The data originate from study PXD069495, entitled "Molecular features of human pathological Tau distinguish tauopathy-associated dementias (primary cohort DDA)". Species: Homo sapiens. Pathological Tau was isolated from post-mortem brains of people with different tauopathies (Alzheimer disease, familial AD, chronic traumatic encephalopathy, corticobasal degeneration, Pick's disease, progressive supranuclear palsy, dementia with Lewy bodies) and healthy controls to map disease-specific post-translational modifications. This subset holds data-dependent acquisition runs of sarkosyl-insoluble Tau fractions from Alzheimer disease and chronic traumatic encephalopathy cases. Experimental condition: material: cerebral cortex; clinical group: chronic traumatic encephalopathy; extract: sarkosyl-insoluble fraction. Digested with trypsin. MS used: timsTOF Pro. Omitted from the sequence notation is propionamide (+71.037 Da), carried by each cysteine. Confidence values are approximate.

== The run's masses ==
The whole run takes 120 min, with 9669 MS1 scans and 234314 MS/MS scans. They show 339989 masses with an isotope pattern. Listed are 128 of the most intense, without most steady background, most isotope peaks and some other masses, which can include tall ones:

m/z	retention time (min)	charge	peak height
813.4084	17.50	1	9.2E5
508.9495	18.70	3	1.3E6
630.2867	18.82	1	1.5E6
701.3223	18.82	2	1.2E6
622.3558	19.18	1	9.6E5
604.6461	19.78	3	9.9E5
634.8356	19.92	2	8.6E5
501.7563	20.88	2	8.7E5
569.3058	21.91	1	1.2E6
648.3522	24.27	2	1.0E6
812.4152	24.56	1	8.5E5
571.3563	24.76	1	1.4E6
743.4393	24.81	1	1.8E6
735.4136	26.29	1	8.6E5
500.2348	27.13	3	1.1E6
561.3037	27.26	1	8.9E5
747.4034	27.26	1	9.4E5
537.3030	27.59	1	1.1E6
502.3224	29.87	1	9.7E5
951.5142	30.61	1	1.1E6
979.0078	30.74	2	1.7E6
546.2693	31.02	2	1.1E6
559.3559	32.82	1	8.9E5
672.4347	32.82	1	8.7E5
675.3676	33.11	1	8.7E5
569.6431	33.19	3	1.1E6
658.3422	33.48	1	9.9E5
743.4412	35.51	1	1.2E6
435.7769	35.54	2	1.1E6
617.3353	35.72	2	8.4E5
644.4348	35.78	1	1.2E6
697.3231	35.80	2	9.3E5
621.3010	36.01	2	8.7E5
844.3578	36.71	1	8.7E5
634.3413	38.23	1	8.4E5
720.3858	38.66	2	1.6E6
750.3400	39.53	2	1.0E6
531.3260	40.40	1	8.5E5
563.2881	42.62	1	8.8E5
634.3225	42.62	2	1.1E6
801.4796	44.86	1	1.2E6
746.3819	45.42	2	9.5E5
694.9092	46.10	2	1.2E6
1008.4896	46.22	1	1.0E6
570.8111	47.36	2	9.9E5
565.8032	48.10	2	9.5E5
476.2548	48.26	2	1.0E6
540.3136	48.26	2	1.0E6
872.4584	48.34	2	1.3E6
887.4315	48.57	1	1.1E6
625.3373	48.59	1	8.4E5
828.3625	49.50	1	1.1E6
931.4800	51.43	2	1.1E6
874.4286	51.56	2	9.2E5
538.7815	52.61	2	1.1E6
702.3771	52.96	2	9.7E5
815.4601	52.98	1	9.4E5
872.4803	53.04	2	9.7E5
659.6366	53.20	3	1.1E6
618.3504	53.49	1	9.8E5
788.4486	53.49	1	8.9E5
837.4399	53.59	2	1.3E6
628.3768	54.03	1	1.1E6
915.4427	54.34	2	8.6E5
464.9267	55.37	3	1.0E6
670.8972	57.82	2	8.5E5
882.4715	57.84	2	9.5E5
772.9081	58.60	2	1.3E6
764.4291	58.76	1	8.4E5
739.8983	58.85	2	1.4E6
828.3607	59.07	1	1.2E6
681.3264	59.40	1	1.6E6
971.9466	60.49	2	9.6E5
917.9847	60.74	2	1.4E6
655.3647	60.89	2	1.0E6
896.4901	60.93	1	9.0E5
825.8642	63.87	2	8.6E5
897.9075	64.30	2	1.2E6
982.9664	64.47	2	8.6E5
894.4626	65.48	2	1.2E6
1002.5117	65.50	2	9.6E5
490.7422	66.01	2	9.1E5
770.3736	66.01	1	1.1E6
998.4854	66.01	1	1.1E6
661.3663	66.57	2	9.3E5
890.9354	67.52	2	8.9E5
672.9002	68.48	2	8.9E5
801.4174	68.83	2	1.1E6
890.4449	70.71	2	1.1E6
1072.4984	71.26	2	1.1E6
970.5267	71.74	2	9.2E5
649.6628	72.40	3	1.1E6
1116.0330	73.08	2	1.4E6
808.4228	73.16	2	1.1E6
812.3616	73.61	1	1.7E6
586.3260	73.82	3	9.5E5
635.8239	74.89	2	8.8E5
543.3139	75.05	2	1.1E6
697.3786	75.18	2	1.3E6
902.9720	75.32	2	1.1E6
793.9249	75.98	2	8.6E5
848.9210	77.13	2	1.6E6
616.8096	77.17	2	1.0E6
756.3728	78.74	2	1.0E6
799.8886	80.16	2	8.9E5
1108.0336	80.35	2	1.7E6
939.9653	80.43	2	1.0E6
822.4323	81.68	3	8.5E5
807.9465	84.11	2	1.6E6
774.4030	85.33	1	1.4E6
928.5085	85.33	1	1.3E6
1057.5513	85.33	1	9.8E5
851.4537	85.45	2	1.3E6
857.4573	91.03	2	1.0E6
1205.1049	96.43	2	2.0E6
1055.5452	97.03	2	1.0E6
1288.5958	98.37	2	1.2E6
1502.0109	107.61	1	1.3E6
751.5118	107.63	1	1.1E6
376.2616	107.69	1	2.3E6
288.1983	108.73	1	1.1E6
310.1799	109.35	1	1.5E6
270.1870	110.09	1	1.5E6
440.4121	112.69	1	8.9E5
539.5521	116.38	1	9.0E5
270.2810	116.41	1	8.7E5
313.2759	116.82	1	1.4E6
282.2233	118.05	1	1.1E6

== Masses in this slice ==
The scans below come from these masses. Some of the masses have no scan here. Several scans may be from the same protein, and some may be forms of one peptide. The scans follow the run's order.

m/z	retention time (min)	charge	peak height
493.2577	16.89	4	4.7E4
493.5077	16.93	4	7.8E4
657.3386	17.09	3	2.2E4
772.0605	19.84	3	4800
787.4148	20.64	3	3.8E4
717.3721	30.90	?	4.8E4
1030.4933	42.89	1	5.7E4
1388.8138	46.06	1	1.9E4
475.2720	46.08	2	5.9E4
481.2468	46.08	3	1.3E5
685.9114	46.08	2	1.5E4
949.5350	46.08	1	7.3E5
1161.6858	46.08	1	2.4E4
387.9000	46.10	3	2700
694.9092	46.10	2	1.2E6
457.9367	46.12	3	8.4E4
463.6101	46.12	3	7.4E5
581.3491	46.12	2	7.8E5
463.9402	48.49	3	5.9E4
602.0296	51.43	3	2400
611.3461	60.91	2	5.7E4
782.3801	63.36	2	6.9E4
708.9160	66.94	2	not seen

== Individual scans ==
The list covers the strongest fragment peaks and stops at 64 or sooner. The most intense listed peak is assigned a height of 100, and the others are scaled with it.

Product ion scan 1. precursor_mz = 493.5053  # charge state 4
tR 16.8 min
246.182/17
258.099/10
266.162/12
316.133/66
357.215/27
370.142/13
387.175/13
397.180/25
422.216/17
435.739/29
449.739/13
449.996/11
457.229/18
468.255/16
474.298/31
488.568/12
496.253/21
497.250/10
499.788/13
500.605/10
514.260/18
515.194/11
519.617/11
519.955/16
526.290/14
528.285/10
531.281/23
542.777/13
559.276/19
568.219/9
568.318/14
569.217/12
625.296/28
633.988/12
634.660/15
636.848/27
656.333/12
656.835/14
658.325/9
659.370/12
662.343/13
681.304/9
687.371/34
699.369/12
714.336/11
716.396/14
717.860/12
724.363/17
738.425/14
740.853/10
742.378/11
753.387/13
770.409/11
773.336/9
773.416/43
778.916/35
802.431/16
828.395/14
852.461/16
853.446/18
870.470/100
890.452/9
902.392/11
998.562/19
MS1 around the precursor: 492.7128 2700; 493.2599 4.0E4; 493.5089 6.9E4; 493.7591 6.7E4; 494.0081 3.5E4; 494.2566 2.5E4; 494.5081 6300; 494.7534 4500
Peak annotations: nothing assigned
Peptide matches: none found

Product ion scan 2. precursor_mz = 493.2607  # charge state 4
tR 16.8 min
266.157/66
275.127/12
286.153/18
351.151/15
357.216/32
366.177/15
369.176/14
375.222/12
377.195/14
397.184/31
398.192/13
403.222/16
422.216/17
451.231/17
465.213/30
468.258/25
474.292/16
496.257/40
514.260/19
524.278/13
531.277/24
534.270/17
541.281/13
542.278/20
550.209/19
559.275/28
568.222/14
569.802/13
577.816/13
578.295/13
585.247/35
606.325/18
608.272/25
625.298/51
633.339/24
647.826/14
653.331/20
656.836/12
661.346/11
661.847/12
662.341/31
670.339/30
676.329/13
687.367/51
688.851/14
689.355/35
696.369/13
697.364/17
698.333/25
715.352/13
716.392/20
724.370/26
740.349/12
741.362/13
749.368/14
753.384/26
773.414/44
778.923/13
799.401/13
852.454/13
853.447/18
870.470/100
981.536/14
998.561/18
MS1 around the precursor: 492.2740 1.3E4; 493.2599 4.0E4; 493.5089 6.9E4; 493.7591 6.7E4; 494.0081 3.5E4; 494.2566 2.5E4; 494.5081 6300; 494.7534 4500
Peak annotations: 357.216: y3-H2O, 375.222: y3, 397.184: int PGGGQ, 403.222: int HHK, 422.216: int GNIH, 474.292: y4, 568.222: b6-NH3, 585.247: b6, 670.339: a7, 676.329: b14-NH3^2, 698.333: b7, 716.392: y7, 740.349: b15-NH3^2, 773.414: y8, 778.923: y15^2, 852.454: y9-H2O, 853.447: y9-NH3, 870.470: y9, 981.536: y10-NH3, 998.561: y10
Peptide matches: {"CGS[Dehydrated]LGNIHHKPGGGQVEVK": 0.85, "other": 0.15}
From: Microtubule-associated protein tau (MAPT, P10636)

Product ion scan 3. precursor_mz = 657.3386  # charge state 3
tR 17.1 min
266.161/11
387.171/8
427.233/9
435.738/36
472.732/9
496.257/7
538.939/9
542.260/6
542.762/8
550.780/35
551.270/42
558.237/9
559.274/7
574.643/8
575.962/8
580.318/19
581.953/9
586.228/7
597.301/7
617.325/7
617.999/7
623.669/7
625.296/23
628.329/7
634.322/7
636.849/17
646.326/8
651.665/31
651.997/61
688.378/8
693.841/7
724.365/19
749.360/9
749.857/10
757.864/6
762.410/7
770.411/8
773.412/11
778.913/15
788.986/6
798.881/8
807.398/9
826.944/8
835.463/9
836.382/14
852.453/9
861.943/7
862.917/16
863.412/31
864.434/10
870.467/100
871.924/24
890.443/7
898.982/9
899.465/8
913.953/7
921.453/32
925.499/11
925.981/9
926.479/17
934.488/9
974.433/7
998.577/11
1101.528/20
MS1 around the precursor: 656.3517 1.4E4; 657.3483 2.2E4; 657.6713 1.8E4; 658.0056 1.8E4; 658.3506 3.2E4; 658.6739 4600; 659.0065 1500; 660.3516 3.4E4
Peak annotations: 435.738: y9^2, 542.260: b10-NH3^2, 542.762: b10-NH3^2+i, 550.780: b10^2, 580.318: y17^3, 628.329: y12-NH3^2, 636.849: y12^2, 651.665: precursor-NH3^3, 651.997: precursor-NH3^3+i, 770.411: y15-NH3^2, 773.412: y8, 778.913: y15^2, 826.944: y16-NH3^2, 835.463: y16^2, 852.453: y9-H2O, 862.917: b17^2, 863.412: b17^2+i, 870.467: y9, 998.577: y10
Peptide matches: {"CGS[Dehydrated]LGNIHHKPGGGQVEVK": 0.40, "other": 0.60}
From: Microtubule-associated protein tau (MAPT, P10636), if the peptide is right

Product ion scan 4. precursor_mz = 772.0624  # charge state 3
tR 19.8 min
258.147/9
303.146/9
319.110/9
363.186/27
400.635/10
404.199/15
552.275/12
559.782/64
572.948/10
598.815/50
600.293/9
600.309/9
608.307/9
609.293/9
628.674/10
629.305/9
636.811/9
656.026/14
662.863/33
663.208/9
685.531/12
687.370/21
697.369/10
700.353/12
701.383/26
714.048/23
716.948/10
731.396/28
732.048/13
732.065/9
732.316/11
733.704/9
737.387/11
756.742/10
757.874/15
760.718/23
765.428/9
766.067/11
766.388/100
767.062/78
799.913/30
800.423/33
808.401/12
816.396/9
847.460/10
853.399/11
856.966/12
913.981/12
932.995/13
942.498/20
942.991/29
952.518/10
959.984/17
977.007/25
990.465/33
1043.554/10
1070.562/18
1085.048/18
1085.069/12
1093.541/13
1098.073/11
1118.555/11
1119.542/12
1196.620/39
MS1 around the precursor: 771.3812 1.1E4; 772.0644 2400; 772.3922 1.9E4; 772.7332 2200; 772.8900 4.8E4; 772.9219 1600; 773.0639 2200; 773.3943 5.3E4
Peak annotations: 258.147: y2-H2O, 319.110: b3, 363.186: y3, 559.782: b10^2, 598.815: y12^2, 608.307: b11^2, 636.811: b12^2, 662.863: y13^2, 701.383: y6, 714.048: y21^3, 731.396: y14^2, 757.874: b15^2, 766.067: precursor-H2O^3, 766.388: precursor-NH3^3, 799.913: y15^2, 847.460: y16-H2O^2, 853.399: b8, 932.995: y18-H2O^2, 990.465: b9, 1070.562: y21^2, 1118.555: b10, 1196.620: y12
Peptide matches: {"CGSLGNIHHKPGGGQVE[Dehydrated]VKSEK": 0.50, "CGSLGNIHHKPGGGQVEVKS[Dehydrated]EK": 0.10, "CGSLGNIHHKPGGGQVEVKSE[Dehydrated]K": 0.10, "other": 0.30}
Positional isomers that this scan does not fully resolve.
From: Microtubule-associated protein tau (MAPT, P10636), if the peptide is right

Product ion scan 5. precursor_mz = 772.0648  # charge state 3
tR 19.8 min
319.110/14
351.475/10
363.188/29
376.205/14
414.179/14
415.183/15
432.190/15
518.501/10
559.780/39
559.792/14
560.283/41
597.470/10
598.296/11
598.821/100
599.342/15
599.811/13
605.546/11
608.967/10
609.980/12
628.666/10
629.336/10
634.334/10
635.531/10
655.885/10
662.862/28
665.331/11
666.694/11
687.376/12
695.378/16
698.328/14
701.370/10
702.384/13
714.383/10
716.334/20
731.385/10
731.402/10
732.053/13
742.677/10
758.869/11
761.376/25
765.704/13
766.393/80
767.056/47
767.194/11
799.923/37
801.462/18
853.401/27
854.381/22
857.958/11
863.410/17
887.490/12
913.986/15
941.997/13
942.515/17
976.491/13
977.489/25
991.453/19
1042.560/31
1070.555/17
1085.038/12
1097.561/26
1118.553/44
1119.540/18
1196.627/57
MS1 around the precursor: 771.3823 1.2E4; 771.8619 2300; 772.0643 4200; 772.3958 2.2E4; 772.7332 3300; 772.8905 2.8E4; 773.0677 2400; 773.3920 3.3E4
Peak annotations: 319.110: b3, 363.188: y3, 414.179: b4-H2O, 432.190: b4, 559.780: b10^2, 560.283: b10^2+i, 598.821: y12^2, 662.862: y13^2, 665.331: b13^2, 698.328: b7-H2O, 701.370: y6, 716.334: b7, 731.402: y14^2, 766.393: precursor-NH3^3, 799.923: y15^2, 853.401: b8, 941.997: y18^2, 976.491: b19^2, 1042.560: y10, 1070.555: y21^2, 1118.553: b10, 1196.627: y12
Peptide matches: {"CGSLGNIHHKPGGGQVE[Dehydrated]VKSEK": 0.70, "CGSLGNIHHKPGGGQVEVKS[Dehydrated]EK": 0.10, "CGSLGNIHHKPGGGQVEVKSE[Dehydrated]K": 0.05, "other": 0.15}
Positional isomers that this scan does not fully resolve.
From: Microtubule-associated protein tau (MAPT, P10636)

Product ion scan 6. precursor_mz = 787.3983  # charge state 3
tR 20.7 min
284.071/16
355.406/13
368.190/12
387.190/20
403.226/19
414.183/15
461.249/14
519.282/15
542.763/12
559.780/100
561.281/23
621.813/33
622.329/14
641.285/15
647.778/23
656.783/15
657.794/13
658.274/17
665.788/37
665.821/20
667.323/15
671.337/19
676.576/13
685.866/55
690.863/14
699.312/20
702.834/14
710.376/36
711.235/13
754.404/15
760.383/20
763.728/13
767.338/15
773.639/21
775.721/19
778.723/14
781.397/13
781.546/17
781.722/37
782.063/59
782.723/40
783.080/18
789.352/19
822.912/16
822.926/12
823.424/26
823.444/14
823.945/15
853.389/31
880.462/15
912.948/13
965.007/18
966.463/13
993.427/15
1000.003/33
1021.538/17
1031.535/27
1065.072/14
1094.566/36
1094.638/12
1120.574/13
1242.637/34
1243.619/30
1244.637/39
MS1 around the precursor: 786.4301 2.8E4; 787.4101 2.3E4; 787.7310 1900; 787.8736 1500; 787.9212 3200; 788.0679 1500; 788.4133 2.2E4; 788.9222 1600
Peak annotations: 414.183: b4-H2O, 519.282: y4, 559.780: b10^2, 621.813: y12^2, 685.866: y13^2, 699.312: b7-NH3, 710.376: y20^3, 754.404: y14^2, 781.397: precursor-H2O^3, 781.722: precursor-NH3^3, 782.063: precursor-NH3^3+i, 822.926: y15^2, 853.389: b8, 912.948: b18-NH3^2, 965.007: y18^2, 1021.538: y19^2, 1031.535: y9, 1065.072: y20^2, 1242.637: y12
Peptide matches: {"CGSLGNIHHKPGGGQVEVKS[Formyl]EK": 0.30, "CGSLGNIHHKPGGGQVEVKSEK[Formyl]": 0.10, "other": 0.60}
Positional isomers that this scan does not fully resolve.
From: Microtubule-associated protein tau (MAPT, P10636), if the peptide is right

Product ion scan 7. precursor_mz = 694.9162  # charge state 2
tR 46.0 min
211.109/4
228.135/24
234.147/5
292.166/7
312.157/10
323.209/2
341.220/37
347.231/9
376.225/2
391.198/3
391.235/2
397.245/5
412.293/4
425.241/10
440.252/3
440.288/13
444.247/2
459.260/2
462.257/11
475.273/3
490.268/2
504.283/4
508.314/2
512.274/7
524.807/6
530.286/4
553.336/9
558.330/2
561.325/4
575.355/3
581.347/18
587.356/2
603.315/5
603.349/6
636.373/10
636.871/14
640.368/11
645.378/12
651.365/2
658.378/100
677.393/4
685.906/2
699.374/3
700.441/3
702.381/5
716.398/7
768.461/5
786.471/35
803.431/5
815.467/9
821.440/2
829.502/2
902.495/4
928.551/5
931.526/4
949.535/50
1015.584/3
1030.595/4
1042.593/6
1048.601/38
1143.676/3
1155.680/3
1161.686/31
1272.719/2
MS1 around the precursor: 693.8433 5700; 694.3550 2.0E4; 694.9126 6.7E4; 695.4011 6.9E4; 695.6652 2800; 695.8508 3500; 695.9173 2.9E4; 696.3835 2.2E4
Peak annotations: 211.109: b2-NH3, 228.135: b2, 234.147: y2, 292.166: int YK, 312.157: int PVD, 323.209: b3-H2O, 341.220: b3, 347.231: y3, 376.225: int IVY, 391.235: int VYK, 412.293: a4, 425.241: int PVDL, 440.252: int KPVD, 440.288: b4, 444.247: y4-H2O, 462.257: y4, 475.273: y8^2, 504.283: int QIVY, 512.274: int PVDLS, 524.807: y9^2, 561.325: y5, 575.355: a5, 581.347: y10^2, 603.349: b5, 636.373: y11-H2O^2, 636.871: y11-NH3^2, 640.368: y6-H2O, 645.378: y11^2, 658.378: y6, 685.906: precursor-H2O^2, 768.461: y7-H2O, 786.471: y7, 931.526: y8-H2O, 949.535: y8, 1030.595: y9-H2O, 1042.593: b9, 1048.601: y9, 1143.676: y10-H2O, 1155.680: b10, 1161.686: y10, 1272.719: y11-NH3
Peptide matches: {"VQIVYKPVDLSK": 0.99}
From: Microtubule-associated protein tau (MAPT, P10636)

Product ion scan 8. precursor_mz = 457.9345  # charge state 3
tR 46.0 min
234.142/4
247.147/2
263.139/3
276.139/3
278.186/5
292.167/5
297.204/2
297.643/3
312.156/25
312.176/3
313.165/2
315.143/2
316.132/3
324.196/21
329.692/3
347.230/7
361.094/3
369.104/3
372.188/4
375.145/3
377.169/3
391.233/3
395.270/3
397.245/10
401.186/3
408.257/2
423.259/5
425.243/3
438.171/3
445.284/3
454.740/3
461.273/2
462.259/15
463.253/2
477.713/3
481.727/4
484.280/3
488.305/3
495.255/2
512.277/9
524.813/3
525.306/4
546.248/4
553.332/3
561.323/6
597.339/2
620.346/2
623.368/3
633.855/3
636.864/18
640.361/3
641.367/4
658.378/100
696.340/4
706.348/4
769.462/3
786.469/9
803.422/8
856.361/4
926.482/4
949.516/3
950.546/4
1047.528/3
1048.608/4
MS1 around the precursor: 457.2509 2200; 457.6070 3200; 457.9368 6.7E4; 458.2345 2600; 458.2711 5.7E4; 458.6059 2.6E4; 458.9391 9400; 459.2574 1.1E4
Against scan 7, this peptide measures about 17.04 Da lighter. Shared peaks include that scan's y2, y3, y4, y5, y6, y7, y9 and y9^2. Moved by the same mass, divided by the ion's charge: scan 7's b4 to 423.259, y11^2 to 636.864.
Peak annotations: 234.142: y2, 263.139: int VY, 292.167: int YK, 312.156: int PVD, 324.196: b3, 329.692: y6^2, 347.230: y3, 391.233: int VYK, 423.259: b4, 425.243: int PVDL, 462.259: y4, 524.813: y9^2, 561.323: y5, 636.864: y11^2, 640.361: y6-H2O, 658.378: y6, 786.469: y7, 1048.608: y9
Peptide matches: {"VQ[Ammonia-loss]IVYKPVDLSK": 0.75, "other": 0.25}
From: Microtubule-associated protein tau (MAPT, P10636), if the peptide is right

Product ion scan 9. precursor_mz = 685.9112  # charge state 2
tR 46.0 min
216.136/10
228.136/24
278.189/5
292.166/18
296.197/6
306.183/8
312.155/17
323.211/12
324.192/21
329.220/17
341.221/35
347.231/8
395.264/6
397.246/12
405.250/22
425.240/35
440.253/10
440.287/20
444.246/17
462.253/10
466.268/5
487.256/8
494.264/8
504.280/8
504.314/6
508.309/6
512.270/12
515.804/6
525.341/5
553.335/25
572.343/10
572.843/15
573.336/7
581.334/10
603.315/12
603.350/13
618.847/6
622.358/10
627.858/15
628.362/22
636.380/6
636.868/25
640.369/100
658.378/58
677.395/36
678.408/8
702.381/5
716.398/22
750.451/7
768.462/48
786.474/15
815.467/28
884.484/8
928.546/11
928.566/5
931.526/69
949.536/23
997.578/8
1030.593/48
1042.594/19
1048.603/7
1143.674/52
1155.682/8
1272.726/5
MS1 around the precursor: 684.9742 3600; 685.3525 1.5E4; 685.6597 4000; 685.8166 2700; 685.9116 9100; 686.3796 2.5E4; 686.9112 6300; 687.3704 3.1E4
Relative to scan 7, this peptide measures about 18.01 Da lighter. Shared peaks include scan 7's b2, b3, b4, b5, b9 and b10. Moved by the same mass: scan 7's y2 to 216.136, y3 to 329.220, y4 to 444.246, y6 to 640.369, y7 to 768.462.
Peak annotations: 216.136: y2, 228.136: b2, 292.166: int YK, 312.155: int PVD, 323.211: b3-H2O, 324.192: b3-NH3, 329.220: y3, 341.221: b3, 425.240: int PVDL, 440.253: int KPVD, 440.287: b4, 444.246: y4, 466.268: y8^2, 494.264: int PVDLS[Dehydrated], 504.280: int QIVY, 515.804: y9^2, 572.343: y10^2, 603.350: b5, 622.358: y6-H2O, 627.858: y11-NH3^2, 628.362: y11-NH3^2+i, 636.380: y11^2, 640.369: y6, 677.395: precursor-NH3^2, 750.451: y7-H2O, 768.462: y7, 931.526: y8, 1030.593: y9, 1042.594: b9, 1143.674: y10, 1155.682: b10
Peptide matches: {"VQIVYKPVDLS[Dehydrated]K": 0.90}
From: Microtubule-associated protein tau (MAPT, P10636)

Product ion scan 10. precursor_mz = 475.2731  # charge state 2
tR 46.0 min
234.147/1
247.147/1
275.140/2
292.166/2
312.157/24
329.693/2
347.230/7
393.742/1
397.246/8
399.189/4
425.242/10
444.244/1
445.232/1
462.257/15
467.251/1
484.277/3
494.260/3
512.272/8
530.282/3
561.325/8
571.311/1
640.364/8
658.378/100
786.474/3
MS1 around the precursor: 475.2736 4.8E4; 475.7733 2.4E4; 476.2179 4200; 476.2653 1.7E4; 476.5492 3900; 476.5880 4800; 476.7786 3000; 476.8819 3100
Compared with scan 7, the neutral mass is about 439.29 Da lighter. The two peak together, so the shorter may have broken off the longer in the ion source. Shared peaks include scan 7's y2, y3, y4, y5, y6 and y7.
Peak annotations: 234.147: y2, 275.140: b2-NH3, 292.166: b2, 312.157: int PVD, 329.693: y6^2, 347.230: y3, 393.742: y7^2, 425.242: int PVDL, 444.244: y4-H2O, 445.232: y4-NH3, 462.257: y4, 512.272: int PVDLS, 561.325: y5, 640.364: y6-H2O, 658.378: y6, 786.474: y7
Peptide matches: {"YKPVDLSK": 0.99}
From: Microtubule-associated protein tau (MAPT, P10636)

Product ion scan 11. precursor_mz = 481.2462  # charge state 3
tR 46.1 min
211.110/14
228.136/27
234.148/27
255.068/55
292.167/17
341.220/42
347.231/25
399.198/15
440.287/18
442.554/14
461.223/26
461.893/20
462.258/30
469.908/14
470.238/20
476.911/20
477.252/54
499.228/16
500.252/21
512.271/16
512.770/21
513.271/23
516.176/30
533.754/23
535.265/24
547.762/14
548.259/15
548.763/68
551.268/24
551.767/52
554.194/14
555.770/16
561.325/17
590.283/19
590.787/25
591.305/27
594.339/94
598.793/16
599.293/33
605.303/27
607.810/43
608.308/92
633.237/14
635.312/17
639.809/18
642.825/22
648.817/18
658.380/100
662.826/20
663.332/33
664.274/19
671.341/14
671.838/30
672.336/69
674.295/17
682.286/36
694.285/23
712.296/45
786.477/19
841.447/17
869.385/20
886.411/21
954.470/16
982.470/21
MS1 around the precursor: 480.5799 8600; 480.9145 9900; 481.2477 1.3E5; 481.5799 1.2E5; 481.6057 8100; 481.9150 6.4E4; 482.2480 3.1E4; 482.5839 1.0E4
Peak annotations: nothing assigned
Peptide matches: no peptide assigned

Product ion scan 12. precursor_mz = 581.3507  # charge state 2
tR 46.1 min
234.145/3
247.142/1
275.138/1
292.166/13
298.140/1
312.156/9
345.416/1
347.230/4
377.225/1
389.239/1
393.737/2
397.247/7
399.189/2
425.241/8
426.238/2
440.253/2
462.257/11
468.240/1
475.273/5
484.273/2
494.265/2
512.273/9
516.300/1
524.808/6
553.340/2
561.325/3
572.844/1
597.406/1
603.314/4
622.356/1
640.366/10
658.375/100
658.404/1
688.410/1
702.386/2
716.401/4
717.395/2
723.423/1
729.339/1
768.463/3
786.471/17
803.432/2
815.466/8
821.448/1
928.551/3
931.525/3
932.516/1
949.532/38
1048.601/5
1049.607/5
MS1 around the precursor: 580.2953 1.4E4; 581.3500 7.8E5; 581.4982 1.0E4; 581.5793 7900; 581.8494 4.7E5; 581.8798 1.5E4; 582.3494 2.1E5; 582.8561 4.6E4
Against scan 10, this peptide measures about 212.16 Da heavier. Shared peaks include that scan's y2, y3, y4, y5, y6, y7 and y7^2.
Peak annotations: 234.145: y2, 292.166: int YK, 312.156: int PVD, 347.230: y3, 393.737: y7^2, 425.241: int PVDL, 440.253: int KPVD, 462.257: y4, 475.273: y8^2, 512.273: int PVDLS, 516.300: y9-NH3^2, 524.808: y9^2, 561.325: y5, 572.844: precursor-NH3^2, 640.366: y6-H2O, 658.375: y6, 768.463: y7-H2O, 786.471: y7, 815.466: b7, 928.551: b8, 931.525: y8-H2O, 932.516: y8-NH3, 949.532: y8, 1048.601: y9, 1049.607: y9+i
Peptide matches: {"IVYKPVDLSK": 0.99}
From: Microtubule-associated protein tau (MAPT, P10636)

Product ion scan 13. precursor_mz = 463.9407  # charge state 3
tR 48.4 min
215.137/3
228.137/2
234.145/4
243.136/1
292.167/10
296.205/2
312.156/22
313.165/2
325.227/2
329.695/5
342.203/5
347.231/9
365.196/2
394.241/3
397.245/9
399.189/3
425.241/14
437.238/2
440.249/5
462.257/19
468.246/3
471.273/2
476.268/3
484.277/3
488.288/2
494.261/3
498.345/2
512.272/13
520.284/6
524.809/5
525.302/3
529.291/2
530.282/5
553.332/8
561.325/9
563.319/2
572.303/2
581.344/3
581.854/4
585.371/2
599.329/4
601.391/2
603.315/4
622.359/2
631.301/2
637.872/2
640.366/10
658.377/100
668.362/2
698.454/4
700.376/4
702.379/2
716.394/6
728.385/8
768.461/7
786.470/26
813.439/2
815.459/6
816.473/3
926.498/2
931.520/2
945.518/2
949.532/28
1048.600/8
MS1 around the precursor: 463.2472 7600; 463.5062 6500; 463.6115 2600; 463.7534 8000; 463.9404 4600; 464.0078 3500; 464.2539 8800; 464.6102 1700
Relative to scan 7, the neutral mass is about 0.98 Da heavier. Recurring here: that scan's y4, y5, y6, y7, y8, y9, y9^2 and y10^2. Shifted by that mass: that scan's b3 to 342.203.
Peak annotations: 215.137: int Q[Deamidated]I-CO, 234.145: y2, 243.136: int Q[Deamidated]I, 292.167: int YK, 312.156: int PVD, 329.695: y6^2, 342.203: b3, 347.231: y3, 425.241: int PVDL, 440.249: int KPVD, 462.257: y4, 488.288: int VYKP, 512.272: int PVDLS, 524.809: y9^2, 561.325: y5, 581.344: y10^2, 622.359: b11^2, 640.366: y6-H2O, 658.377: y6, 768.461: y7-H2O, 786.470: y7, 931.520: y8-H2O, 949.532: y8, 1048.600: y9
Peptide matches: {"VQ[Deamidated]IVYKPVDLSK": 0.90, "VQIVYKPVDLSK picked at isotope +1": 0.05}
Deamidation and a 13C precursor both add about 1 Da.
From: Microtubule-associated protein tau (MAPT, P10636)

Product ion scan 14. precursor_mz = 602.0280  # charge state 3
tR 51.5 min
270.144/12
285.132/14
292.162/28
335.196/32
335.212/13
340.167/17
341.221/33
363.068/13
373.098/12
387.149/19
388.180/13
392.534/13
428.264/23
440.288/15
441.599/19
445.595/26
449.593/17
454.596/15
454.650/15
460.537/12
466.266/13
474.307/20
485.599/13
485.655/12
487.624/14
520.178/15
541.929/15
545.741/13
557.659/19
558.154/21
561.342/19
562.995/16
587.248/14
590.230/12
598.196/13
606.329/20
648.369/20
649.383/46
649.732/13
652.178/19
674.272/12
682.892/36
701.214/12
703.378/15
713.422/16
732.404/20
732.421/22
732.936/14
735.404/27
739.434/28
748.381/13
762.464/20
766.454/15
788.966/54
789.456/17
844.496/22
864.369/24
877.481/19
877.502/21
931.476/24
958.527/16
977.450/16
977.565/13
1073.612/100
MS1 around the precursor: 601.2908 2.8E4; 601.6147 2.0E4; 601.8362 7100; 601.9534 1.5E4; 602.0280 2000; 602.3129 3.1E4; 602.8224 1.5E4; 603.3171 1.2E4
Relative to scan 7, this peptide measures about 415.24 Da heavier. The peaks in common include that scan's b3 and b4. Moved by the same mass, divided by the ion's charge: scan 7's y2 to 649.383 (y6 here), y3 to 762.464 (y7 here), y4 to 877.502 (y8 here), y6 to 1073.612 (y10 here), y8^2 to 682.892 (y12^2 here).
Peak annotations: 335.196: y3, 341.221: b3, 440.288: b4, 649.383: y6, 682.892: y12^2, 713.422: b6-H2O, 732.421: y13^2, 762.464: y7, 788.966: y14^2, 844.496: y15-NH3^2, 877.502: y8, 1073.612: y10
Peptide matches: {"VQIVYKPVDLSKVTSK": 0.99}
From: Microtubule-associated protein tau (MAPT, P10636)

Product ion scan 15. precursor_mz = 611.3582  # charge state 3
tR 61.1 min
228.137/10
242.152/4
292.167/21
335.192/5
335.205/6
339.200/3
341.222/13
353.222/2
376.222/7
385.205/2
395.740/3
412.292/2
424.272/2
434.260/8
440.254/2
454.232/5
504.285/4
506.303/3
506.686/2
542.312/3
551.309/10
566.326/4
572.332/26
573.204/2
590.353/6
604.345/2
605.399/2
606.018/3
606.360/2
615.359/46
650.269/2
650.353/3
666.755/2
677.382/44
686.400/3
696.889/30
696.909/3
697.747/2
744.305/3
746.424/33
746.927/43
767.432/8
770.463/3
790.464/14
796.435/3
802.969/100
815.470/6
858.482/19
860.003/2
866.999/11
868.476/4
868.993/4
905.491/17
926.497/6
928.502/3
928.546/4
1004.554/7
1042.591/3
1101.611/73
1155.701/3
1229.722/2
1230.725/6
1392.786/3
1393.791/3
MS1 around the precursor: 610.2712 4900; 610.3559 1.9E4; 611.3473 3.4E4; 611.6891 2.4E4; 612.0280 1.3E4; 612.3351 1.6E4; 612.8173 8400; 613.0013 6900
Relative to scan 14, the neutral mass is about 27.99 Da heavier. Shared peaks include that scan's b3 and y3. Moved by the same mass, divided by the ion's charge: scan 14's y6 to 677.382, y7 to 790.464, y8 to 905.491, y10 to 1101.611, y12^2 to 696.889.
Peak annotations: 228.137: b2, 242.152: int QI, 292.167: int YK, 335.192: y3, 339.200: y6^2, 341.222: b3, 376.222: int IVY, 395.740: y7^2, 434.260: y4, 504.285: int QIVY, 542.312: y10-H2O^2, 551.309: y10^2, 572.332: y5-H2O, 590.353: y5, 606.360: y11-H2O^2, 615.359: y11^2, 677.382: y6, 696.889: y12^2, 746.424: y13^2, 746.927: y13^2+i, 790.464: y7, 802.969: y14^2, 858.482: y15-NH3^2, 866.999: y15^2, 905.491: y8, 1004.554: y9, 1042.591: b9, 1101.611: y10, 1229.722: y11, 1392.786: y12, 1393.791: y12+i
Peptide matches: {"VQIVYKPVDLSK[Formyl]VTSK": 0.80, "VQIVYKPVDLS[Formyl]KVTSK": 0.10}
Positional isomers that this scan does not fully resolve.
From: Microtubule-associated protein tau (MAPT, P10636)

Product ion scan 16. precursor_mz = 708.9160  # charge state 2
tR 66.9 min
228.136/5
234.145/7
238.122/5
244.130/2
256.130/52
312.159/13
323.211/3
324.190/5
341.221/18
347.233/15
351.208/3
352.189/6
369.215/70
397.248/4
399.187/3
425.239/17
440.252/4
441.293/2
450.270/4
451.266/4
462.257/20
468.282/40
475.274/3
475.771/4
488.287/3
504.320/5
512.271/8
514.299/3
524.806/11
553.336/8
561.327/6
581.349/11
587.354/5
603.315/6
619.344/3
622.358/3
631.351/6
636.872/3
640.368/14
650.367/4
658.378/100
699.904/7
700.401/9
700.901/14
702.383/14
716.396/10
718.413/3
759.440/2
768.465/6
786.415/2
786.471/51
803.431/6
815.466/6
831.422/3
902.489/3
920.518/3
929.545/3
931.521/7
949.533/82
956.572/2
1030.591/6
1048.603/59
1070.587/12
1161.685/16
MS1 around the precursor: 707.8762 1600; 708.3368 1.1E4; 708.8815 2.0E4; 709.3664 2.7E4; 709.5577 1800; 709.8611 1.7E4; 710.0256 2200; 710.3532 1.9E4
Against scan 7, this peptide measures about 28.00 Da heavier. Shared peaks include that scan's y6, y7, y8, y8^2, y9, y9^2, y10 and y10^2. Shifted by that mass: scan 7's b2 to 256.130, b3 to 369.215, b4 to 468.282, b5 to 631.351, b9 to 1070.587.
Peak annotations: 228.136: a2, 234.145: y2, 238.122: b2-H2O, 256.130: b2, 312.159: int PVD, 341.221: a3, 347.233: y3, 351.208: b3-H2O, 352.189: b3-NH3, 369.215: b3, 425.239: int PVDL, 440.252: int KPVD, 450.270: b4-H2O, 462.257: y4, 468.282: b4, 475.274: y8^2, 488.287: int VYKP, 504.320: int IVYK, 512.271: int PVDLS, 524.806: y9^2, 561.327: y5, 581.349: y10^2, 631.351: b5, 636.872: y11-NH3^2, 640.368: y6-H2O, 658.378: y6, 699.904: precursor-H2O^2, 700.401: precursor-NH3^2, 700.901: precursor-NH3^2+i, 759.440: b6, 768.465: y7-H2O, 786.471: y7, 931.521: y8-H2O, 949.533: y8, 1030.591: y9-H2O, 1048.603: y9, 1070.587: b9, 1161.685: y10
Peptide matches: {"[Formyl]-VQIVYKPVDLSK": 0.90}
From: Microtubule-associated protein tau (MAPT, P10636)

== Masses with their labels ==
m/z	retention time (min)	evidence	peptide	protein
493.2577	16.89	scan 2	CGS[Dehydrated]LGNIHHKPGGGQVEVK	MAPT
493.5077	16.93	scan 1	unassigned	-
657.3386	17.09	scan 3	CGS[Dehydrated]LGNIHHKPGGGQVEVK (only a guess)	MAPT, if the peptide is right
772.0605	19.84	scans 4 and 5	CGSLGNIHHKPGGGQVE[Dehydrated]VKSEK (site uncertain)	MAPT
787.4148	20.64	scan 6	CGSLGNIHHKPGGGQVEVKS[Formyl]EK (only a guess)	MAPT, if the peptide is right
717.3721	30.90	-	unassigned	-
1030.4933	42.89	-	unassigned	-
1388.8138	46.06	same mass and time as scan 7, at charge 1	VQIVYKPVDLSK	MAPT
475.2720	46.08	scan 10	YKPVDLSK	MAPT
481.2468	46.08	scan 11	unassigned	-
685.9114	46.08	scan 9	VQIVYKPVDLS[Dehydrated]K	MAPT
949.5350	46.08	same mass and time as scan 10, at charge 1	YKPVDLSK	MAPT
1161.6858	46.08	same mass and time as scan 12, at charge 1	IVYKPVDLSK	MAPT
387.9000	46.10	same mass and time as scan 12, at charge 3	IVYKPVDLSK	MAPT
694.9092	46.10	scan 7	VQIVYKPVDLSK	MAPT
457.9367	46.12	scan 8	VQ[Ammonia-loss]IVYKPVDLSK (uncertain)	MAPT, if the peptide is right
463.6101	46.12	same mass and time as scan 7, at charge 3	VQIVYKPVDLSK	MAPT
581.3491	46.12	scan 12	IVYKPVDLSK	MAPT
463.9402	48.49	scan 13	VQ[Deamidated]IVYKPVDLSK	MAPT
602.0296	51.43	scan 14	VQIVYKPVDLSKVTSK	MAPT
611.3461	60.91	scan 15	VQIVYKPVDLSK[Formyl]VTSK (site uncertain)	MAPT
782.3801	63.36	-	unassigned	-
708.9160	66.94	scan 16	[Formyl]-VQIVYKPVDLSK	MAPT

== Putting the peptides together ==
- Scans 2, 5, 7, 9, 10, 12, 13, 14, 15 and 16: 6 peptides of Microtubule-associated protein tau (MAPT, P10636). These scans cover residues 623-660 of its 758 residues. Scans 3, 4, 6 and 8 may belong here too.